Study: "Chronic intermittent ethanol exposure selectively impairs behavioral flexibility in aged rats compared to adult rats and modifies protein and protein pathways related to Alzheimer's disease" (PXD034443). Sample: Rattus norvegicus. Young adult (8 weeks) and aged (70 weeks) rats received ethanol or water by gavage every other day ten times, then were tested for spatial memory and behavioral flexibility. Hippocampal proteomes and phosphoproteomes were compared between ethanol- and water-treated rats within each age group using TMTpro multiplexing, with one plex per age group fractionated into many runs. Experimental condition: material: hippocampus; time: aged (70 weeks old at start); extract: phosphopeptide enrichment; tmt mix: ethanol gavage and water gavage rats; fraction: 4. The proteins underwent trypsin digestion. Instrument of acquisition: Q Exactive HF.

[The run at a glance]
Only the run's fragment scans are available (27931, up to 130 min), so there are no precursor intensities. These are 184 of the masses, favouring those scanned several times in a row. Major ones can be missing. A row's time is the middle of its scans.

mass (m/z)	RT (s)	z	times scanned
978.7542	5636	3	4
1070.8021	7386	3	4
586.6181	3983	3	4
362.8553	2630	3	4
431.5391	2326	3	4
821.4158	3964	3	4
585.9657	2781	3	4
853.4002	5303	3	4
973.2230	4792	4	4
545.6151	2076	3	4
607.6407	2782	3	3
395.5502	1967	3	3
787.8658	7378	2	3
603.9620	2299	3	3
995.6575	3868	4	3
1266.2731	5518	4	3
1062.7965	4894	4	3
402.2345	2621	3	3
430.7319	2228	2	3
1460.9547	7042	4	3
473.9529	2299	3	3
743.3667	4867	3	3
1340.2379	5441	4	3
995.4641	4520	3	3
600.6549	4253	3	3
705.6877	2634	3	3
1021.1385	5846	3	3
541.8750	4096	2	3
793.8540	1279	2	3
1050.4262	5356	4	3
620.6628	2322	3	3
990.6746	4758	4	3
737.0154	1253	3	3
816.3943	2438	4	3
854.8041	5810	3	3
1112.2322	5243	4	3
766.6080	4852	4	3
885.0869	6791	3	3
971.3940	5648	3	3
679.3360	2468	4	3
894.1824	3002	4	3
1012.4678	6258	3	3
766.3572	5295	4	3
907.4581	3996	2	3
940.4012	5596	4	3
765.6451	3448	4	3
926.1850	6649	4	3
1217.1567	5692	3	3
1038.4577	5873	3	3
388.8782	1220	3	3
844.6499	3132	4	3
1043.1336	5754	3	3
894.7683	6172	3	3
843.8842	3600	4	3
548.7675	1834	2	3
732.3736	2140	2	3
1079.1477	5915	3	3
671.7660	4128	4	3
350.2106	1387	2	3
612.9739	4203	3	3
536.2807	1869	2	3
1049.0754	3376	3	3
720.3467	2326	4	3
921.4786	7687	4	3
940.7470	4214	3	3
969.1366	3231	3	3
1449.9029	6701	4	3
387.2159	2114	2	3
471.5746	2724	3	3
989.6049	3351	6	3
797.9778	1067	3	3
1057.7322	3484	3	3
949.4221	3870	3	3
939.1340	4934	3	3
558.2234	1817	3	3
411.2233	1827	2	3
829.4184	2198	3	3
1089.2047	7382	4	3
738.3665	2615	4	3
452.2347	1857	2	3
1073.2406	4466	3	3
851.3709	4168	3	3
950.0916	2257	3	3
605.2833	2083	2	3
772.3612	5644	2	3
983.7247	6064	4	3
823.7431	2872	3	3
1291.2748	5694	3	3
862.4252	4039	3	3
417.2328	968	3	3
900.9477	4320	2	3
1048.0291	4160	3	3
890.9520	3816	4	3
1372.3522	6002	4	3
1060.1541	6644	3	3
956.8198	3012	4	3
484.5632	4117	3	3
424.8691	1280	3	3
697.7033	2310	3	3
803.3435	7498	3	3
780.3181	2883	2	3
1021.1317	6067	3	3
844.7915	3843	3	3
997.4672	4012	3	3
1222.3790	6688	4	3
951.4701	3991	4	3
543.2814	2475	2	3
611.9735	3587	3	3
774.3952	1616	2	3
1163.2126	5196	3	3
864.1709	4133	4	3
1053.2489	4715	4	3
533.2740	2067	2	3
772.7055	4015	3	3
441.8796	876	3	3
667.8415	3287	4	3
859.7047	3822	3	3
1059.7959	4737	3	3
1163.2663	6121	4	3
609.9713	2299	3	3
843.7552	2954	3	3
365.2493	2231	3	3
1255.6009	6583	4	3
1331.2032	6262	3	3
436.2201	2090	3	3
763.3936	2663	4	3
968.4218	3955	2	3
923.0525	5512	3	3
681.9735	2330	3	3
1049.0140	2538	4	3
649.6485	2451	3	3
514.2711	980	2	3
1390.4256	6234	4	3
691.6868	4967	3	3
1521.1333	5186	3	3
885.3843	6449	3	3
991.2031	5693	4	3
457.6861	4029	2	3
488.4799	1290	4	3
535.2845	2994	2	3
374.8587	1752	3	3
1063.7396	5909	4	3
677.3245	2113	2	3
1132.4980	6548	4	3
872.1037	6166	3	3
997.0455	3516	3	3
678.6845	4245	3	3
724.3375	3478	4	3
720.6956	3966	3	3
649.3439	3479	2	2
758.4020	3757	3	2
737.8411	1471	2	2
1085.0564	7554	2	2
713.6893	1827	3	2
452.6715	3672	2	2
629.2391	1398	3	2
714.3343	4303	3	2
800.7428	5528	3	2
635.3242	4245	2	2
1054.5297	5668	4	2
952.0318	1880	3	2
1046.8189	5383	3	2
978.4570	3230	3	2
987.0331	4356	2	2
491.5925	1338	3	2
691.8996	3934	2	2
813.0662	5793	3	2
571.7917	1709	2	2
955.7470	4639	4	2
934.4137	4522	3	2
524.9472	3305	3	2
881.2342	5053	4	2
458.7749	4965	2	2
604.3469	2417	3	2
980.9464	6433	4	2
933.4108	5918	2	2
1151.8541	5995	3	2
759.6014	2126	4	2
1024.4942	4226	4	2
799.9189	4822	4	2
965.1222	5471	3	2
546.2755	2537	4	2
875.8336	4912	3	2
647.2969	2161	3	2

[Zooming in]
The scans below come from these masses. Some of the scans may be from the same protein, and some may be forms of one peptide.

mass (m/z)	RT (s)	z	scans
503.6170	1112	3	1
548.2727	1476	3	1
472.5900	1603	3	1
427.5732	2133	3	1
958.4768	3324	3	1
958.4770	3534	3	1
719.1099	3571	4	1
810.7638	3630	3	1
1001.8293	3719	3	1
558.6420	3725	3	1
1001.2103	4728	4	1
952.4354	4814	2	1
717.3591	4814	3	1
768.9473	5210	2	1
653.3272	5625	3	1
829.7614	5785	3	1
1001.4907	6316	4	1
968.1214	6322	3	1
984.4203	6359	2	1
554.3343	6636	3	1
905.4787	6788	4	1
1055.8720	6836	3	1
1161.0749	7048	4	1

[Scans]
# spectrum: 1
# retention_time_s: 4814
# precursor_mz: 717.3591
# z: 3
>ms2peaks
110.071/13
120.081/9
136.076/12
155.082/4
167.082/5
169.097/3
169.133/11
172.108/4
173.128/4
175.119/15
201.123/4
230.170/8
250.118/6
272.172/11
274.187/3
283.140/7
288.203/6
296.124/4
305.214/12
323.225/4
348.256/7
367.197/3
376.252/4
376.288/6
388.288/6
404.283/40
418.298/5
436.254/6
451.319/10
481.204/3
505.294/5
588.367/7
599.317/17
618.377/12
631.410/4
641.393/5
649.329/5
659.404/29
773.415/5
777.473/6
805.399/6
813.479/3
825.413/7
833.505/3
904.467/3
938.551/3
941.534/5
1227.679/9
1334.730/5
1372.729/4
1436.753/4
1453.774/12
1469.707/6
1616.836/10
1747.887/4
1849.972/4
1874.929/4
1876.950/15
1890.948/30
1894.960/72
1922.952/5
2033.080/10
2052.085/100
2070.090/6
Best match: [TMTpro]-MYPESTTGSPARLS[Phospho]LR, probability 40%; else [TMTpro]-MYPESTTGS[Phospho]PARLSLR, probability 35%; else [TMTpro]-MYPES[Phospho]TTGSPARLSLR, probability 5%
Too few site-determining ions to place the modification firmly.
Protein: Voltage-gated potassium channel subunit beta-2 (Kcnab2, P62483)
Fragment ions (top candidate):
136.076: immonium Y
175.119: y1
288.203: y2
305.214: tag ion
436.254: b1
599.317: b2
825.413: b4
938.551: y9-H3PO4
1227.679: y12-H3PO4
1453.774: y14-H3PO4
1616.836: y15-H3PO4

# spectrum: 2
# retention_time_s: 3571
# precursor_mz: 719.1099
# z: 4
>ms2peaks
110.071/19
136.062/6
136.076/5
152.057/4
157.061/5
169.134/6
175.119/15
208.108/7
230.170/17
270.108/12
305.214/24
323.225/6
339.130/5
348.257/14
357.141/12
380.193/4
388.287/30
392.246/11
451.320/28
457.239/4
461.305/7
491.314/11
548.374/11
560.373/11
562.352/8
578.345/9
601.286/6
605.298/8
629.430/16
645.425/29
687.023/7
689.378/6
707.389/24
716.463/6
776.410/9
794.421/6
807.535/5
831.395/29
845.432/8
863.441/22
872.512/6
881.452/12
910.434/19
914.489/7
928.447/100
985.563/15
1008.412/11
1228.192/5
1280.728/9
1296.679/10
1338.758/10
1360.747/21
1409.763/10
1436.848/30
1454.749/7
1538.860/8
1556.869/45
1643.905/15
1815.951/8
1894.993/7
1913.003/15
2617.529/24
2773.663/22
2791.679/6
Best match: [TMTpro]-SVSESSPGDS[Phospho]PVK[TMTpro]PPEGSSGAAR, probability 70%; else [TMTpro]-SVSESS[Phospho]PGDSPVK[TMTpro]PPEGSSGAAR, probability 25%
Too few site-determining ions to place the modification firmly.
Protein: Caskin-1 (Caskin1, Q8VHK2)
Fragment ions (top candidate):
175.119: y1
270.108: internal PGD
305.214: tag ion
357.141: internal SPGD
392.246: b1
491.314: b2
578.345: b3
605.298: y7
629.430: internal PVK[TMTpro]
689.378: b4-H2O
707.389: b4
776.410: b5-H2O
794.421: b5
831.395: y9
863.441: b6-H2O
881.452: b6
910.434: y10-H2O
928.447: y10
1360.747: y11
1538.860: y13-H2O
1556.869: y13
1894.993: y17-H3PO4

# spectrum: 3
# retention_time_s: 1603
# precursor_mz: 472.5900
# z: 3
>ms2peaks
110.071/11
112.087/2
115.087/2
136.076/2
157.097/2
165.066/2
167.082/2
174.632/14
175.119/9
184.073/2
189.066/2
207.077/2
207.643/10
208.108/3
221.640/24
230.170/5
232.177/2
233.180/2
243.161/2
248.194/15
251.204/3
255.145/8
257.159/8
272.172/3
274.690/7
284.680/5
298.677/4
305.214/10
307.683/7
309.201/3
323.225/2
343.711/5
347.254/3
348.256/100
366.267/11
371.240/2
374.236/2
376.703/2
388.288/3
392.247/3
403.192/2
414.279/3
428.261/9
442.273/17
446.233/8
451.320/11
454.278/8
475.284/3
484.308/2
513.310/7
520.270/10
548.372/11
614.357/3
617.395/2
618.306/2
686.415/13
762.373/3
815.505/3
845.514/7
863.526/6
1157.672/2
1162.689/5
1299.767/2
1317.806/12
Best match: [TMTpro]-HATSS[Phospho]PK[TMTpro], probability 90%; else [TMTpro]-HATS[Phospho]SPK[TMTpro], probability 5%
Too few site-determining ions to place the modification firmly.
Protein: Adenylate cyclase type 9 (Adcy9, M0R5U4)
Fragment ions (top candidate):
110.071: immonium H
221.640: b1(2+)
257.159: b2(2+)
274.690: y2(2+)
298.677: b3-H2O(2+)
305.214: tag ion
307.683: b3(2+)
309.201: y3-H3PO4(2+)
414.279: a1
442.273: b1
451.320: y1
513.310: b2
548.372: y2
614.357: b3
617.395: y3-H3PO4

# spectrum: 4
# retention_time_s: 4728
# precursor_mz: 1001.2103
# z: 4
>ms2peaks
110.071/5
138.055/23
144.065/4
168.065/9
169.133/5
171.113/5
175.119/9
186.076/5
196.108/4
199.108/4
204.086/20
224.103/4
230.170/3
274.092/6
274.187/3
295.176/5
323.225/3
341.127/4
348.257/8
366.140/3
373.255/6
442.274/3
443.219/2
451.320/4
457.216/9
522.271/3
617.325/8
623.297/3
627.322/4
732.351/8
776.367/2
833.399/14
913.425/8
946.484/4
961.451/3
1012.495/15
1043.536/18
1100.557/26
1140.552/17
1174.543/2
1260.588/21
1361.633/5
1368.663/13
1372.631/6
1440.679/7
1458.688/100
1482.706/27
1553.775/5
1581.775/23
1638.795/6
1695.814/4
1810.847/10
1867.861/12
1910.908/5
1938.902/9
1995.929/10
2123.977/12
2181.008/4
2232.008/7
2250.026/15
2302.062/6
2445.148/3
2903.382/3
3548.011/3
Best match: [TMTpro]-HSSC[Carbamidomethyl]HVQLDNVGGDGAGQGS[Phospho]PVPTC[Carbamidomethyl]GPLTDEDVVR, probability 99%
Protein: tRNA-dihydrouridine(47) synthase [NAD(P)(+)] (Dus3l, A0ABK0LCL8)
Fragment ions:
110.071: immonium H
171.113: internal PT-CO
175.119: y1
199.108: internal PT
274.187: y2
373.255: y3
442.274: b1
457.216: b5(2+)
522.271: y9(2+)
617.325: y5
623.297: b15(3+)
627.322: b8(2+)
732.351: y6
776.367: b4
833.399: y7
913.425: b5
946.484: y8
1012.495: b6
1043.536: y9
1100.557: y10
1140.552: b7
1260.588: y11
1361.633: y12
1368.663: b9
1440.679: y13-H2O
1458.688: y13
1482.706: b10
1553.775: a11
1581.775: b11
1638.795: b12
1695.814: b13
1810.847: b14
1867.861: b15
1910.908: a16
1938.902: b16
1995.929: b17
2123.977: b18
2181.008: b19
2250.026: b20-H3PO4

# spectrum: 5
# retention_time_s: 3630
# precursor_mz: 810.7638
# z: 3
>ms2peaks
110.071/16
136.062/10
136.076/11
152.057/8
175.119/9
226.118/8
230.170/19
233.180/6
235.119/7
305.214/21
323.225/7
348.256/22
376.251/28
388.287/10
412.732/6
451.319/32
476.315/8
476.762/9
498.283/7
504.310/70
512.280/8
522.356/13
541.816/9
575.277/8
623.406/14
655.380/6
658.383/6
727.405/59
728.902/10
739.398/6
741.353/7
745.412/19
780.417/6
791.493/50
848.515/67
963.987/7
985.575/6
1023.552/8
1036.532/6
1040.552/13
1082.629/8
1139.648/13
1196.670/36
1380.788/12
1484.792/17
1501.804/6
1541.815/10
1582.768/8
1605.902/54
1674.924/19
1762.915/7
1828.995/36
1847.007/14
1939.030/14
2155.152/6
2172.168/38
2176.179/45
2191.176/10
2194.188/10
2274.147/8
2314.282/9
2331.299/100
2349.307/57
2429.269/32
Best match: [TMTpro]-AQPGS[Phospho]PQALGGPHGPATAK[TMTpro], probability 99%
Protein: Caskin-1 (Caskin1, Q8VHK2)
Fragment ions:
110.071: immonium H
226.118: internal QP
235.119: internal PH
305.214: tag ion
348.256: a1
376.251: b1
451.319: y1
476.315: a2
504.310: b2
522.356: y2
541.816: y8(2+)
623.406: y3
655.380: y11(2+)
658.383: b4
727.405: b5-H3PO4
791.493: y5
848.515: y6
963.987: y17(2+)
985.575: y7
1023.552: b8-H3PO4
1082.629: y8
1139.648: y9
1196.670: y10
1380.788: y12
1484.792: b13-H3PO4
1541.815: b14-H3PO4
1582.768: b13
1605.902: y14
1674.924: y15-H3PO4
1828.995: y17-H3PO4

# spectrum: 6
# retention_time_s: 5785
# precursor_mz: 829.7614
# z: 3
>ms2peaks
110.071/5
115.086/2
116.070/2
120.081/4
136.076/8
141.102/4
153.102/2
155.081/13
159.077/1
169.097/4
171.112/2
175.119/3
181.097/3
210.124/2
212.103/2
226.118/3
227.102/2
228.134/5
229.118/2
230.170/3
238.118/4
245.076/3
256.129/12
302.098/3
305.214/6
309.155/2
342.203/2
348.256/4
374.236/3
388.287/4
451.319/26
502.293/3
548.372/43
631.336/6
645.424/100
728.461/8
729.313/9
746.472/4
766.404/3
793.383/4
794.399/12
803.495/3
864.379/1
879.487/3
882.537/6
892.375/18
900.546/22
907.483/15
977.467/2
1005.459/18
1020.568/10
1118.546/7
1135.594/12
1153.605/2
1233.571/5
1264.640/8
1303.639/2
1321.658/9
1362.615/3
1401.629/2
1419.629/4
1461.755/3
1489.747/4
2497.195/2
Best match: [TMTpro]-S[Phospho]QEYLLDEGPAPGTPPK[TMTpro], probability 99%
Protein: Caskin-1 (Caskin1, Q8VHK2)
Fragment ions:
136.076: immonium Y
141.102: internal PA-CO
155.081: internal GP
159.077: internal GT
169.097: internal PA
226.118: internal GPA
229.118: internal LD
238.118: internal PGT-H2O
245.076: internal DE
256.129: internal PGT
302.098: internal DEG
305.214: tag ion
342.203: internal LLD
451.319: y1
502.293: b2-H3PO4
548.372: y2
631.336: b3-H3PO4
645.424: y3
728.461: y4-H2O
729.313: b3
746.472: y4
794.399: b4-H3PO4
803.495: y5
864.379: a4
882.537: y6-H2O
892.375: b4
900.546: y6
907.483: b5-H3PO4
977.467: a5
1005.459: b5
1020.568: b6-H3PO4
1118.546: b6
1135.594: b7-H3PO4
1233.571: b7
1264.640: b8-H3PO4
1321.658: b9-H3PO4
1362.615: b8
1401.629: b9-H2O
1419.629: b9
1489.747: b11-H3PO4

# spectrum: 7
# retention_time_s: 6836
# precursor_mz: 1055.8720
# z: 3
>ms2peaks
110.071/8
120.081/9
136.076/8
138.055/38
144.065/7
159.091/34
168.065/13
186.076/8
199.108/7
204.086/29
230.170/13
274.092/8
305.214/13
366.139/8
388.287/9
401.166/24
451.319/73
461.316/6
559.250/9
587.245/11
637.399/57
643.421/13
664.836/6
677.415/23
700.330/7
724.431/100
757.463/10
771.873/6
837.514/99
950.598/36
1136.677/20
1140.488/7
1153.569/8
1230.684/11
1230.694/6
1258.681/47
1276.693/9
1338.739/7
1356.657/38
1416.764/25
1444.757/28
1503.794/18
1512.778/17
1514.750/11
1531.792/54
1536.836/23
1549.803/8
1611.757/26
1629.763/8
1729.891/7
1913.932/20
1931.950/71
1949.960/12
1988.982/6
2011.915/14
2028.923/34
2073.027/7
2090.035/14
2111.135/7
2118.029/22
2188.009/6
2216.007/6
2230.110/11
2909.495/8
Best match: [TMTpro]-RLSNAS[Phospho]ASGQWSPTSDWILSWK[TMTpro], probability 50%; else [TMTpro]-RLSNASAS[Phospho]GQWSPTSDWILSWK[TMTpro], probability 25%; else [TMTpro]-RLS[Phospho]NASASGQWSPTSDWILSWK[TMTpro], probability 25%
Too few site-determining ions to place the modification firmly.
Protein: HID1 domain containing (Hid1, D4A0C3)
Fragment ions (top candidate):
159.091: immonium W
199.108: internal PT
305.214: tag ion
401.166: internal PTSD
451.319: y1
461.316: b1
587.245: internal PTSDW
637.399: y2
643.421: b3-H2O
700.330: internal PTSDWI
724.431: y3
757.463: b4-H2O
771.873: b11(2+)
837.514: y4
950.598: y5
1136.677: y6
1153.569: b8-H2O
1258.681: b10-H3PO4
1338.739: y8
1356.657: b10
1444.757: b11-H3PO4
1531.792: b12-H3PO4
1536.836: y10
1611.757: b12-H2O
1629.763: b12
1729.891: b14-H3PO4
1931.950: b16-H3PO4
2011.915: b16-H2O
2118.029: b17-H3PO4
2188.009: a17
2216.007: b17

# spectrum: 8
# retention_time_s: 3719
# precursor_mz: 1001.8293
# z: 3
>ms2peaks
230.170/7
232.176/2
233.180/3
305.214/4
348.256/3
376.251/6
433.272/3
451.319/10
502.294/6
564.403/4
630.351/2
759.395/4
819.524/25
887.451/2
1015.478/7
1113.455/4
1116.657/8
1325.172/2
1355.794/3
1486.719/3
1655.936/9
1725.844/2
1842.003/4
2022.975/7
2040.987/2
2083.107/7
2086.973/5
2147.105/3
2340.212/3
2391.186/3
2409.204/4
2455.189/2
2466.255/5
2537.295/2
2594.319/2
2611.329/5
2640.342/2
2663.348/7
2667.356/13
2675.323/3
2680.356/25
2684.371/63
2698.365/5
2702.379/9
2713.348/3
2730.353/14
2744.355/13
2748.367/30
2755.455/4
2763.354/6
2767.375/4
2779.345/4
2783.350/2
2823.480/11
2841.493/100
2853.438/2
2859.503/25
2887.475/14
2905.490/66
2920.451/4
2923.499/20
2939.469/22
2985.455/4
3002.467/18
Best match: [TMTpro]-AGS[Phospho]QEGASM[Oxidation]EGSRPAAPAEPGTLK[TMTpro], probability 90%
Protein: HID1 domain containing (Hid1, D4A0C3)
Fragment ions:
305.214: tag ion
348.256: a1
376.251: b1
433.272: b2
451.319: y1
502.294: b3-H3PO4
564.403: y2
630.351: b4-H3PO4
759.395: b5-H3PO4
819.524: y5
887.451: b7-H3PO4
1116.657: y8
1355.794: y11
1655.936: y14
2083.107: y19-CH4SO
2086.973: b19-H3PO4
2147.105: y19
2340.212: y21-CH4SO
2455.189: b23-H3PO4

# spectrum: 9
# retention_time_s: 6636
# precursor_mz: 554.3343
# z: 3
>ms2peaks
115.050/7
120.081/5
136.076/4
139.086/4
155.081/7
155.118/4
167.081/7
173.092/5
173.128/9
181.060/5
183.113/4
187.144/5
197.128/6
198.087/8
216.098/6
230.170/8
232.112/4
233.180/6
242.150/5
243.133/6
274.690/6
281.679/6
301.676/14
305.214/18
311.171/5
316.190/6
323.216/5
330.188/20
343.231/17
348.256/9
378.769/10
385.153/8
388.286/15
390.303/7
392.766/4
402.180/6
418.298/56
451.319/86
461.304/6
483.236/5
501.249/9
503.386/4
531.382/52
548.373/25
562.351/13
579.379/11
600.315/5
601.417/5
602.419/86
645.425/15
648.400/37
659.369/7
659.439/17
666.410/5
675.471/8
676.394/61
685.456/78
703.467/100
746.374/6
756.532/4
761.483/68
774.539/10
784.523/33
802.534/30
Best match: [TMTpro]-LLATVLS[Phospho]QK[TMTpro], probability 99%
Protein: Caskin-1 (Caskin1, Q8VHK2)
Fragment ions:
155.081: internal AT-H2O
173.092: internal AT
281.679: y2-NH3(2+)
305.214: tag ion
390.303: a1
418.298: b1
451.319: y1
503.386: a2
531.382: b2
562.351: y2-NH3
579.379: y2
602.419: b3
648.400: y3-H3PO4
675.471: a4
685.456: b4-H2O
703.467: b4
746.374: y3
761.483: y4-H3PO4
774.539: a5
784.523: b5-H2O
802.534: b5

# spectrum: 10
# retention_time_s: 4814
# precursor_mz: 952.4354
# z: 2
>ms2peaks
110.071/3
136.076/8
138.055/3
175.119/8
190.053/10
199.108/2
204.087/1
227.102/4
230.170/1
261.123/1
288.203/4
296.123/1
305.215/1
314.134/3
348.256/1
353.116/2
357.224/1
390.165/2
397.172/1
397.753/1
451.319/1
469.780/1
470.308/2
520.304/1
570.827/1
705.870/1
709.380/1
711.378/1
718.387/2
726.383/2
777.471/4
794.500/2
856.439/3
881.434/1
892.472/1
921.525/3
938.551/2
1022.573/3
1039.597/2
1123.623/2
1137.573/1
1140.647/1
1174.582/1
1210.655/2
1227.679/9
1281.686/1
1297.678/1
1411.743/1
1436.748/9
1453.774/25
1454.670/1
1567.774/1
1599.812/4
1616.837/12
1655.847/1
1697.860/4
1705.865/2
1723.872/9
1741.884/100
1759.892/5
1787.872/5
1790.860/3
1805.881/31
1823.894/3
Best match: [Acetyl]-M[Oxidation]YPESTTGSPARLS[Phospho]LR, probability 99%
Protein: Voltage-gated potassium channel subunit beta-2 (Kcnab2, P62483)
Fragment ions:
136.076: immonium Y
175.119: y1
190.053: b1
288.203: y2
296.123: internal PES-H2O
314.134: internal PES
353.116: b2
357.224: y3-H3PO4
390.165: internal YPE
469.780: y9-H3PO4(2+)
470.308: y4-H3PO4
520.304: y10-H3PO4(2+)
570.827: y11-H3PO4(2+)
794.500: y7-H3PO4
892.472: y7
938.551: y9-H3PO4
1039.597: y10-H3PO4
1137.573: y10
1140.647: y11-H3PO4
1227.679: y12-H3PO4
1453.774: y14-H3PO4
1616.837: y15-H3PO4

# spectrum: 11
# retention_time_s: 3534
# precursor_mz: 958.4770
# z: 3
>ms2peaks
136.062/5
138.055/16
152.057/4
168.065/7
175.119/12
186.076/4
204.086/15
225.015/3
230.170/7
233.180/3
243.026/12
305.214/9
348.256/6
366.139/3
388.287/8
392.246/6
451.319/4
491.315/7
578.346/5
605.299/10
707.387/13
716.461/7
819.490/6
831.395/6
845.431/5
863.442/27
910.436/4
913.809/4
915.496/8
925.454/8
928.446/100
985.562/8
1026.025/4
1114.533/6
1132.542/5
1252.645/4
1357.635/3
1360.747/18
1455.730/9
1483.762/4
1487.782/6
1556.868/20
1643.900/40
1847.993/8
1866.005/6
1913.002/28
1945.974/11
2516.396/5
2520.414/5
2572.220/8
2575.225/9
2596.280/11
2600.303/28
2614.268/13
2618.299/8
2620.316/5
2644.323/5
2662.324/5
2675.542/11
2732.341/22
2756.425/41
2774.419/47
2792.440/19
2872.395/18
Best match: [TMTpro]-SVSESS[Phospho]PGDSPVK[TMTpro]PPEGSSGAAR, probability 80%; else [TMTpro]-SVSES[Phospho]SPGDSPVK[TMTpro]PPEGSSGAAR, probability 20%
Too few site-determining ions to place the modification firmly.
Protein: Caskin-1 (Caskin1, Q8VHK2)
Fragment ions (top candidate):
175.119: y1
305.214: tag ion
392.246: b1
491.315: b2
578.346: b3
605.299: y7
707.387: b4
716.461: internal SPVK[TMTpro]
831.395: y9
863.442: b6-H3PO4
910.436: y10-H2O
928.446: y10
1132.542: b9-H3PO4
1360.747: y11
1556.868: y13
1643.900: y14
1847.993: b13-H3PO4
1913.002: y17
1945.974: b13

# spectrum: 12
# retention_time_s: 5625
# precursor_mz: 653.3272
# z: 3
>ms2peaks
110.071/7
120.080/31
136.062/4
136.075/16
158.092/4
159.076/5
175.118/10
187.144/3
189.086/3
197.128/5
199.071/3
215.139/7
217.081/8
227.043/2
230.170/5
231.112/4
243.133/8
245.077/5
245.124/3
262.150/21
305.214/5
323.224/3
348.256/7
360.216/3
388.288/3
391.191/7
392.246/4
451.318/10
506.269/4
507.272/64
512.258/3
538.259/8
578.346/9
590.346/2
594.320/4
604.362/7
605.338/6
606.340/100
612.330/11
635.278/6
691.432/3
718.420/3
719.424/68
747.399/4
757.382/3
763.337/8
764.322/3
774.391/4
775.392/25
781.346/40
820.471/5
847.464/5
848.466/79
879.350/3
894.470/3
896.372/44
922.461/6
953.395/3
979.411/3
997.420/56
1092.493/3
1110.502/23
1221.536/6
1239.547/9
Best match: not identified

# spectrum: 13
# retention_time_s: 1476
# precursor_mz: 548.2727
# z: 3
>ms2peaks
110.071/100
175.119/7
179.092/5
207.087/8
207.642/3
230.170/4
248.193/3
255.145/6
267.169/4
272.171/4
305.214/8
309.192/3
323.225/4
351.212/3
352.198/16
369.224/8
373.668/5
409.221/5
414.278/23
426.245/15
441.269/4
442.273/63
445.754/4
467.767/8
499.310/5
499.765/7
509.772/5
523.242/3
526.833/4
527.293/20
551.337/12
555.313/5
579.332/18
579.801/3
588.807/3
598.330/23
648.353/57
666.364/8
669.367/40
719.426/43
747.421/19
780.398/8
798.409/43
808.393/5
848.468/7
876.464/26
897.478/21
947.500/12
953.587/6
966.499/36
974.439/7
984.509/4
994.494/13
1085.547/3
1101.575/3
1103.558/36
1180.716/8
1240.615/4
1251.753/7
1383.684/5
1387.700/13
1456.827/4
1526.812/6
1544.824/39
Best match: [TMTpro]-HHS[Phospho]VEAATGPPR, probability 99%
Protein: Extracellular leucine-rich repeat and fibronectin type III domain containing 1 (Elfn1, D3ZZ44)
Fragment ions:
110.071: immonium H
175.119: y1
255.145: y2-NH3
272.171: y2
305.214: tag ion
351.212: y3-H2O
352.198: y3-NH3
369.224: y3
373.668: b3(2+)
409.221: y4-NH3
414.278: a1
426.245: y4
442.273: b1
509.772: b7-H3PO4(2+)
523.242: b6(2+)
527.293: y5
551.337: a2
579.332: b2
588.807: b9-H3PO4(2+)
598.330: y6
648.353: b3-H3PO4
669.367: y7
747.421: b4-H3PO4
780.398: y8-H2O
798.409: y8
876.464: b5-H3PO4
897.478: y9
947.500: b6-H3PO4
966.499: y10-H3PO4
974.439: b5
1103.558: y11-H3PO4

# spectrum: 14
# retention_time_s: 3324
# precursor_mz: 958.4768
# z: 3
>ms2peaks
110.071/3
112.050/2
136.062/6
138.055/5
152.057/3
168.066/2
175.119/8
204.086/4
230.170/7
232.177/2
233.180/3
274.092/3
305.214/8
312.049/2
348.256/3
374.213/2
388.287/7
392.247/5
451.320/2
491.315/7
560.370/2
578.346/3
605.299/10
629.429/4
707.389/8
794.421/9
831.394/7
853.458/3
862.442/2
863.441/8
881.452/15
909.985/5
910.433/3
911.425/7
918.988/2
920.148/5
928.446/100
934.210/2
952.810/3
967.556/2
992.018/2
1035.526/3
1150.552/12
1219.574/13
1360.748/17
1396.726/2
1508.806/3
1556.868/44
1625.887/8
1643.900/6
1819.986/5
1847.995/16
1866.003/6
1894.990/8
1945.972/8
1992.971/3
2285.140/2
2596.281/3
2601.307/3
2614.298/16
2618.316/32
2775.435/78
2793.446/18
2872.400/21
Best match: [TMTpro]-SVSESSPGDS[Phospho]PVK[TMTpro]PPEGSSGAAR, probability 99%
Protein: Caskin-1 (Caskin1, Q8VHK2)
Fragment ions:
175.119: y1
305.214: tag ion
374.213: y4
392.247: b1
491.315: b2
578.346: b3
605.299: y7
629.429: internal PVK[TMTpro]
707.389: b4
794.421: b5
831.394: y9
853.458: a6
862.442: y14(2+)
863.441: b6-H2O
881.452: b6
910.433: y10-H2O
911.425: y10-NH3
928.446: y10
1035.526: b8
1150.552: b9
1219.574: b10-H3PO4
1360.748: y11
1556.868: y13
1625.887: y14-H3PO4
1847.995: b13-H3PO4
1894.990: y17-H3PO4
1945.972: b13
1992.971: y17
2285.140: y21-H3PO4
2601.307: b22-H3PO4

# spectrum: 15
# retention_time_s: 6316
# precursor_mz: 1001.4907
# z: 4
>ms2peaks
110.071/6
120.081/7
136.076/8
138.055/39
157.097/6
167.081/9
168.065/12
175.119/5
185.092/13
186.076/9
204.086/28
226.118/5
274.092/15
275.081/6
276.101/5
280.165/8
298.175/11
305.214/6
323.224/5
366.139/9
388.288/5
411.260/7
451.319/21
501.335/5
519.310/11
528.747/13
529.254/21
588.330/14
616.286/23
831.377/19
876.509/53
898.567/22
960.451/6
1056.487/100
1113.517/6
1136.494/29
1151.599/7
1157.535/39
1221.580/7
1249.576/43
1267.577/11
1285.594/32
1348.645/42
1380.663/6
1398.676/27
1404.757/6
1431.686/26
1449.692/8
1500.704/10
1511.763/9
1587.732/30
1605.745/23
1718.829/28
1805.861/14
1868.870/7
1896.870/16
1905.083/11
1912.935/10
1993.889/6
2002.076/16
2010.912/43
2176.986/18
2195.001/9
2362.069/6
Best match: [TMTpro]-VDS[Phospho]PSHELVTSSLC[Carbamidomethyl]NPSPSLILQTPQSQSPRPC[Carbamidomethyl], probability 95%
Protein: Death domain-associated protein 6 (Daxx, A0A8I6GLP1)
Fragment ions:
110.071: immonium H
157.097: internal PS-CO
167.081: internal PS-H2O
185.092: internal PS
226.118: internal PQ
275.081: internal C[Carbamidomethyl]N
276.101: y2
280.165: internal PSL-H2O
298.175: internal PSL
305.214: tag ion
411.260: internal PSLI
519.310: b2
528.747: y9(2+)
529.254: y4
588.330: b3-H3PO4
616.286: y5
831.377: y7
1056.487: y9
1136.494: b7
1151.599: b8-H3PO4
1157.535: y10
1221.580: a8
1249.576: b8
1267.577: y11-H2O
1285.594: y11
1348.645: b9
1380.663: y12-H2O
1398.676: y12
1431.686: b10-H2O
1449.692: b10
1511.763: y13
1605.745: b12-H2O
1718.829: b13-H2O
1868.870: a14
1896.870: b14
1912.935: b32(2+)
1993.889: b15-NH3
2010.912: b15
2176.986: b17-H2O
2195.001: b17
2362.069: b19-NH3

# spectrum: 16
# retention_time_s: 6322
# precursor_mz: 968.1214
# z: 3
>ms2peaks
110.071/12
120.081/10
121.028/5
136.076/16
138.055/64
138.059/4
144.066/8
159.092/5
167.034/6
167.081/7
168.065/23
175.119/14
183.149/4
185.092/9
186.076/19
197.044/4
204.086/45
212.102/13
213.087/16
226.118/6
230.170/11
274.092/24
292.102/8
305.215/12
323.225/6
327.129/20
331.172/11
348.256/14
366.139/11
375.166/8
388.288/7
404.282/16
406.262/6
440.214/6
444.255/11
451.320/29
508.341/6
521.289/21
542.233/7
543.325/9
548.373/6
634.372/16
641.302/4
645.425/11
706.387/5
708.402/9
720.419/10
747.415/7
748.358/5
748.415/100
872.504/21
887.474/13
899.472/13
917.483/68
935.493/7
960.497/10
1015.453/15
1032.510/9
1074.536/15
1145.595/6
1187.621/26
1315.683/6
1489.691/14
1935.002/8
Best match: [TMTpro]-TDLNPDNLQGGDDLDPNYVLSS[Phospho]R, probability 65%; else [TMTpro]-TDLNPDNLQGGDDLDPNYVLS[Phospho]SR, probability 35%
Too few site-determining ions to place the modification firmly.
Protein: Creatine kinase B-type (Ckb, P07335)
Fragment ions (top candidate):
136.076: immonium Y
175.119: y1
185.092: internal PD-CO
212.102: internal NP
213.087: internal PD
305.215: tag ion
327.129: internal NPD
331.172: y3-H3PO4
375.166: internal PNY
406.262: b1
440.214: internal DLNP
444.255: y4-H3PO4
521.289: b2
542.233: y4
543.325: y5-H3PO4
634.372: b3
641.302: y5
706.387: y6-H3PO4
720.419: a4
748.415: b4
917.483: y8-H3PO4
960.497: b6
1015.453: y8
1032.510: y9-H3PO4
1074.536: b7
1145.595: y10-H3PO4
1187.621: b8
1315.683: b9
1489.691: y14-H3PO4

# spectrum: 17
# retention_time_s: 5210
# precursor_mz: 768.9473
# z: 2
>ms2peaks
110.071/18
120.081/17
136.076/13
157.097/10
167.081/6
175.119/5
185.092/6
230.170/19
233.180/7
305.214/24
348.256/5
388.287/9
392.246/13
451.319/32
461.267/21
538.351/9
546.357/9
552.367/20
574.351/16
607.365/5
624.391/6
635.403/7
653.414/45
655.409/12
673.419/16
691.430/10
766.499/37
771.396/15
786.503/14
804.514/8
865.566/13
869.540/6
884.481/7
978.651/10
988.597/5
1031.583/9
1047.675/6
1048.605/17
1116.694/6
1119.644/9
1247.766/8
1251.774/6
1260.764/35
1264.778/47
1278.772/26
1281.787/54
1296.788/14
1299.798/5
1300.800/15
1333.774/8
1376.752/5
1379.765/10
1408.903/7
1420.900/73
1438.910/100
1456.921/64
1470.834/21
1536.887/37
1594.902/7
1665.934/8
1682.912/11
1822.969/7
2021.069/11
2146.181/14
Best match: [TMTpro]-SS[Phospho]LVITTK[TMTpro], probability 99%
Protein: Voltage-gated potassium channel subunit beta-2 (Kcnab2, P62483) (or a close relative)
Fragment ions:
305.214: tag ion
392.246: b1
451.319: y1
461.267: b2-H3PO4
552.367: y2
574.351: b3-H3PO4
635.403: y3-H2O
653.414: y3
673.419: b4-H3PO4
766.499: y4
771.396: b4
786.503: b5-H3PO4
865.566: y5
884.481: b5
978.651: y6
988.597: b7-H3PO4
1047.675: y7-H3PO4
1536.887: prec

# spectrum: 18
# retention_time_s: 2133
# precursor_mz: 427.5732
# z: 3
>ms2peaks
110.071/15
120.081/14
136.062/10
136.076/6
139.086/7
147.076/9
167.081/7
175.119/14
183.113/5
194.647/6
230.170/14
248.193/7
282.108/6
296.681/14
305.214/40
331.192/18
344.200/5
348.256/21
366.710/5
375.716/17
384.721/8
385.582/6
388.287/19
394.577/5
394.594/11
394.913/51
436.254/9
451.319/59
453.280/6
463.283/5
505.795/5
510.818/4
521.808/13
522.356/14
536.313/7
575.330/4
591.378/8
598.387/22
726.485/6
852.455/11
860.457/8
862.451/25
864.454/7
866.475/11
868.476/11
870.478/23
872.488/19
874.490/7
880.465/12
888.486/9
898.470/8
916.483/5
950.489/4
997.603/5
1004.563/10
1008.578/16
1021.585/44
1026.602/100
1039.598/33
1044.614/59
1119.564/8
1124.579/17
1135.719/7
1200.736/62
Best match: [TMTpro]-MRTGVQER, probability 55%
Protein: tRNA-dihydrouridine(47) synthase [NAD(P)(+)] (Dus3l, A0ABK0LCL8), if the peptide is right
Fragment ions:
175.119: y1
296.681: b2(2+)
305.214: tag ion
366.710: b4-H2O(2+)
375.716: b4(2+)
436.254: b1
575.330: b2-NH3

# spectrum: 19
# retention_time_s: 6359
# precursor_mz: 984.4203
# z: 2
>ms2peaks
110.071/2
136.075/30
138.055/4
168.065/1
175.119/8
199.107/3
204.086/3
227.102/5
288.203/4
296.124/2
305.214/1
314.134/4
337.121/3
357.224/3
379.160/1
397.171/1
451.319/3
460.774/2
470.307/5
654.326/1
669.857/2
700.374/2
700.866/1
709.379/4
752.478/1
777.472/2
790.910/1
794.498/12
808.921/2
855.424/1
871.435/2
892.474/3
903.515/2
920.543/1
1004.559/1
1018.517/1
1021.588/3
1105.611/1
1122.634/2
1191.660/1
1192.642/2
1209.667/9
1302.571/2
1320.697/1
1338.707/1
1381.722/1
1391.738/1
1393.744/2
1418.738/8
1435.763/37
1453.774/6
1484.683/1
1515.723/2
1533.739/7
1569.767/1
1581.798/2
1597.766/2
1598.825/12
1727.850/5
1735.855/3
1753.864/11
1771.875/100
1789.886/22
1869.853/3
Relative to scan 10, this peptide measures about 63.97 Da heavier. The peaks in common include that scan's y1, y2 and y7.
Best match: [Acetyl]-MYPESTTGS[Phospho]PARLS[Phospho]LR, probability 90%; else [Acetyl]-MYPES[Phospho]TTGSPARLS[Phospho]LR, probability 5%
Too few site-determining ions to place the modification firmly.
Protein: Voltage-gated potassium channel subunit beta-2 (Kcnab2, P62483)
Fragment ions (top candidate):
136.075: immonium Y
175.119: y1
288.203: y2
296.124: internal PES-H2O
314.134: internal PES
337.121: b2
357.224: y3-H3PO4
470.307: y4-H3PO4
654.326: y12-H3PO4(2+)
794.498: y7-H3PO4
892.474: y7
1018.517: y9-H3PO4
1302.571: b12-H3PO4
1533.739: y14-H3PO4

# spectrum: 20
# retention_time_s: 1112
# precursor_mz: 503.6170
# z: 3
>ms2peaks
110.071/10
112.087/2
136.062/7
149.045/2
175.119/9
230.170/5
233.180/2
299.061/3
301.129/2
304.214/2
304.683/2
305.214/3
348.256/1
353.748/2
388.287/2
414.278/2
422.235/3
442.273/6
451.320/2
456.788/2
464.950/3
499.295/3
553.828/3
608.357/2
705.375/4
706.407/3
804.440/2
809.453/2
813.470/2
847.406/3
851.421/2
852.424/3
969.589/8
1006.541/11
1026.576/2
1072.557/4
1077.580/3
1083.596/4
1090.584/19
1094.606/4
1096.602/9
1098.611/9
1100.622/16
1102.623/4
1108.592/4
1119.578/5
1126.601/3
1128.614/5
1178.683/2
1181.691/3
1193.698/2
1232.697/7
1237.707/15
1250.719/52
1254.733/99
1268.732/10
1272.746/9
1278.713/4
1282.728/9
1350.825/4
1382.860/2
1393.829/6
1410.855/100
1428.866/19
Best match: [TMTpro]-HGHS[Phospho]VK[TMTpro]R, probability 90%
Protein: Caskin-1 (Caskin1, Q8VHK2)
Fragment ions:
110.071: immonium H
112.087: immonium R-NH3
175.119: y1
304.214: y2(2+)
305.214: tag ion
353.748: y3(2+)
414.278: a1
442.273: b1
456.788: y5-H3PO4(2+)
499.295: b2
608.357: a3
705.375: b4-H3PO4
804.440: b5-H3PO4
969.589: y6-H3PO4

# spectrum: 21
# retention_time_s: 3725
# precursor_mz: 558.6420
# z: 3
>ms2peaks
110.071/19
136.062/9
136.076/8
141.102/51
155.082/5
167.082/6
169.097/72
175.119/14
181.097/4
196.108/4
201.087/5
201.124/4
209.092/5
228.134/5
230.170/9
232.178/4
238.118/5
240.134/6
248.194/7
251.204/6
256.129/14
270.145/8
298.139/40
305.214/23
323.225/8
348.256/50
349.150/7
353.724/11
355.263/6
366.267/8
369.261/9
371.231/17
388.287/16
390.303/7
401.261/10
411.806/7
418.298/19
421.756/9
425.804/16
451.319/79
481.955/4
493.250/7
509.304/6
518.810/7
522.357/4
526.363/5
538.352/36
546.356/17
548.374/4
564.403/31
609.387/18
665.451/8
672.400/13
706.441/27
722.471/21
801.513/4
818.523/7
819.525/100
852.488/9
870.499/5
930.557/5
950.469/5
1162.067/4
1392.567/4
Best match: [TMTpro]-IQGS[Phospho]PTPASK[TMTpro], probability 95%
Protein: Caskin-1 (Caskin1, Q8VHK2)
Fragment ions:
238.118: internal PAS-H2O
256.129: internal PAS
270.145: internal TPA
305.214: tag ion
353.724: y4(2+)
390.303: a1
418.298: b1
451.319: y1
538.352: y2
546.356: b2
609.387: y3
672.400: b4-H3PO4
706.441: y4
870.499: b6-H3PO4
950.469: b6-H2O

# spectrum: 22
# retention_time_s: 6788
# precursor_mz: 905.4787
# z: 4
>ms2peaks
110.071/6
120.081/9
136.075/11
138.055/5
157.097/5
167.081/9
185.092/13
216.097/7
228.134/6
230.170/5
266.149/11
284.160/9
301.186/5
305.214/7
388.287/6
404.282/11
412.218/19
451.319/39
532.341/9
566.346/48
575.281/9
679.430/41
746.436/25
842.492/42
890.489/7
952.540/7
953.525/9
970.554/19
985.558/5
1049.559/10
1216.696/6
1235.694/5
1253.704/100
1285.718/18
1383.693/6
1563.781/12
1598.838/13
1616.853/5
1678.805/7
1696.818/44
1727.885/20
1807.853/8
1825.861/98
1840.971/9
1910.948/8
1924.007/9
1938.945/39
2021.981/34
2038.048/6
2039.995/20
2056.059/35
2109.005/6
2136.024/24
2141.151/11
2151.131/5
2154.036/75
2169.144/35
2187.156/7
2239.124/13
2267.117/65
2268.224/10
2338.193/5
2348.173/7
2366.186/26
Best match: [TMTpro]-VQVDGSIGRS[Phospho]PTDEITNLVPSVQYLDK[TMTpro], probability 98%
Protein: Adenylate cyclase type 9 (Adcy9, M0R5U4)
Fragment ions:
136.075: immonium Y
157.097: internal PS-CO
167.081: internal PS-H2O
185.092: internal PS
216.097: internal TN
228.134: internal QV
266.149: internal VPS-H2O
284.160: internal VPS
305.214: tag ion
404.282: b1
412.218: internal PSVQ
451.319: y1
532.341: b2
566.346: y2
575.281: internal PSVQY
679.430: y3
746.436: b4
842.492: y4
890.489: b6
952.540: y5-H2O
953.525: y5-NH3
970.554: y5
985.558: b7-H2O
1216.696: b9
1235.694: y8-H2O
1253.704: y8
1285.718: b10-H3PO4
1383.693: b10
1563.781: b12-H2O
1598.838: b13-H3PO4
1678.805: b13-H2O
1696.818: b13
1727.885: b14-H3PO4
1807.853: b14-H2O
1825.861: b14
1840.971: b15-H3PO4
1910.948: a15
1938.945: b15
2021.981: b16-H2O
2039.995: b16
2056.059: b17-H3PO4
2136.024: b17-H2O
2154.036: b17
2169.144: b18-H3PO4
2239.124: a18
2267.117: b18
2268.224: b19-H3PO4
2338.193: a19
2348.173: b19-H2O
2366.186: b19

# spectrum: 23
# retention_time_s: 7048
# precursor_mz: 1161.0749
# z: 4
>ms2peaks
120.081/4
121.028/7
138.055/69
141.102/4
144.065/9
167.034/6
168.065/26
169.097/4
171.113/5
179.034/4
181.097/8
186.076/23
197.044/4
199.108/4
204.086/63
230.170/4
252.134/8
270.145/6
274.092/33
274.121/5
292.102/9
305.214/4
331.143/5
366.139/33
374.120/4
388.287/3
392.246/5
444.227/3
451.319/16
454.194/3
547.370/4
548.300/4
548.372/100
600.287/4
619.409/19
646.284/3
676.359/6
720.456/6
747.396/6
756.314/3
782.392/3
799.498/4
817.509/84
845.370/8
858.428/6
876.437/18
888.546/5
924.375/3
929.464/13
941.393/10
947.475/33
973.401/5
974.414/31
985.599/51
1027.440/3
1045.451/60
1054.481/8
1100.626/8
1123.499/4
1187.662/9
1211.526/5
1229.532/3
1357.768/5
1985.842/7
Best match: [TMTpro]-SS[Phospho]SQAEAPSGPDSTNNALSLLDEELLC[Carbamidomethyl]LGLSDPAPTAPK[TMTpro], probability 55%; else [TMTpro]-SSS[Phospho]QAEAPSGPDSTNNALSLLDEELLC[Carbamidomethyl]LGLSDPAPTAPK[TMTpro], probability 30%
Too few site-determining ions to place the modification firmly.
Protein: ADP-ribosylation factor-binding protein GGA3 (Gga3, A0A0G2JV04)
Fragment ions (top candidate):
141.102: internal AP-CO
169.097: internal AP
171.113: internal LG
181.097: internal PT-H2O
199.108: internal PT
252.134: internal APT-H2O
270.145: internal APT
274.121: internal LC[Carbamidomethyl]
305.214: tag ion
331.143: internal C[Carbamidomethyl]LG
374.120: internal DEE
392.246: b1
444.227: internal LC[Carbamidomethyl]LG
451.319: y1
454.194: internal PSGPD
548.300: b3-H3PO4
548.372: y2
619.409: y3
676.359: b4-H3PO4
720.456: y4
747.396: b5-H3PO4
799.498: y5-H2O
817.509: y5
845.370: b5
876.437: b6-H3PO4
888.546: y6
947.475: b7-H3PO4
974.414: b6
985.599: y7
1027.440: b7-H2O
1045.451: b7
1100.626: y8
1187.662: y9
1211.526: b9-H2O
1229.532: b9
1357.768: y11
1985.842: b17

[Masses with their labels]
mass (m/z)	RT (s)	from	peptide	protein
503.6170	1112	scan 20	[TMTpro]-HGHS[Phospho]VK[TMTpro]R	Caskin1
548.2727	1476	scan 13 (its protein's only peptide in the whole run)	[TMTpro]-HHS[Phospho]VEAATGPPR	Elfn1 (rests on one peptide)
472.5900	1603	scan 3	[TMTpro]-HATSS[Phospho]PK[TMTpro] (site uncertain)	Adcy9
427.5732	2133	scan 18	[TMTpro]-MRTGVQER (uncertain)	Dus3l, if the peptide is right
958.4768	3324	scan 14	[TMTpro]-SVSESSPGDS[Phospho]PVK[TMTpro]PPEGSSGAAR	Caskin1
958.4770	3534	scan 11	[TMTpro]-SVSESS[Phospho]PGDSPVK[TMTpro]PPEGSSGAAR (site uncertain)	Caskin1
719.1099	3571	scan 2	[TMTpro]-SVSESSPGDS[Phospho]PVK[TMTpro]PPEGSSGAAR (site uncertain)	Caskin1
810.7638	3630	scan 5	[TMTpro]-AQPGS[Phospho]PQALGGPHGPATAK[TMTpro]	Caskin1
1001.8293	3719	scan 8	[TMTpro]-AGS[Phospho]QEGASM[Oxidation]EGSRPAAPAEPGTLK[TMTpro]	Hid1
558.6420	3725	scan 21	[TMTpro]-IQGS[Phospho]PTPASK[TMTpro]	Caskin1
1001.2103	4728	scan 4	[TMTpro]-HSSC[Carbamidomethyl]HVQLDNVGGDGAGQGS[Phospho]PVPTC[Carbamidomethyl]GPLTDEDVVR	Dus3l
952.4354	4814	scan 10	[Acetyl]-M[Oxidation]YPESTTGSPARLS[Phospho]LR	Kcnab2
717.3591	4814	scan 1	[TMTpro]-MYPESTTGSPARLS[Phospho]LR (site uncertain)	Kcnab2
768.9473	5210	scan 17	[TMTpro]-SS[Phospho]LVITTK[TMTpro]	Kcnab2 (or a close relative)
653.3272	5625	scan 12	unlabelled	-
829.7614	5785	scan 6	[TMTpro]-S[Phospho]QEYLLDEGPAPGTPPK[TMTpro]	Caskin1
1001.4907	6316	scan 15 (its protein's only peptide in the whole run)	[TMTpro]-VDS[Phospho]PSHELVTSSLC[Carbamidomethyl]NPSPSLILQTPQSQSPRPC[Carbamidomethyl]	Daxx (rests on one peptide)
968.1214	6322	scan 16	[TMTpro]-TDLNPDNLQGGDDLDPNYVLSS[Phospho]R (site uncertain)	Ckb
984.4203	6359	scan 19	[Acetyl]-MYPESTTGS[Phospho]PARLS[Phospho]LR (site uncertain)	Kcnab2
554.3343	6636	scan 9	[TMTpro]-LLATVLS[Phospho]QK[TMTpro]	Caskin1
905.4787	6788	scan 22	[TMTpro]-VQVDGSIGRS[Phospho]PTDEITNLVPSVQYLDK[TMTpro]	Adcy9
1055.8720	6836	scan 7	[TMTpro]-RLSNAS[Phospho]ASGQWSPTSDWILSWK[TMTpro] (site uncertain)	Hid1
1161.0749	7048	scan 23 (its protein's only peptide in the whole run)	[TMTpro]-SS[Phospho]SQAEAPSGPDSTNNALSLLDEELLC[Carbamidomethyl]LGLSDPAPTAPK[TMTpro] (site uncertain)	Gga3 (rests on one peptide)

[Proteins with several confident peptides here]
- Scans 1, 10, 17 and 19: 2 peptides of Voltage-gated potassium channel subunit beta-2 (Kcnab2, P62483). These scans cover residues 1-16 and 111-118 of its 367 residues. 1 of the peptides could also come from a close relative.
- Scans 2, 5, 6, 9, 11, 14, 20 and 21: 6 peptides of Caskin-1 (Caskin1, Q8VHK2). These scans cover residues 414-445, 727-743, 750-756, 786-804 and 1240-1249 of its 1430 residues.
- Scans 3 and 22: 2 peptides of Adenylate cyclase type 9 (Adcy9, M0R5U4). These scans cover residues 361-367 and 1284-1310 of its 1373 residues.
- Scans 7 and 8: 2 peptides of HID1 domain containing (Hid1, D4A0C3). These scans cover residues 591-614 and 668-689 of its 788 residues.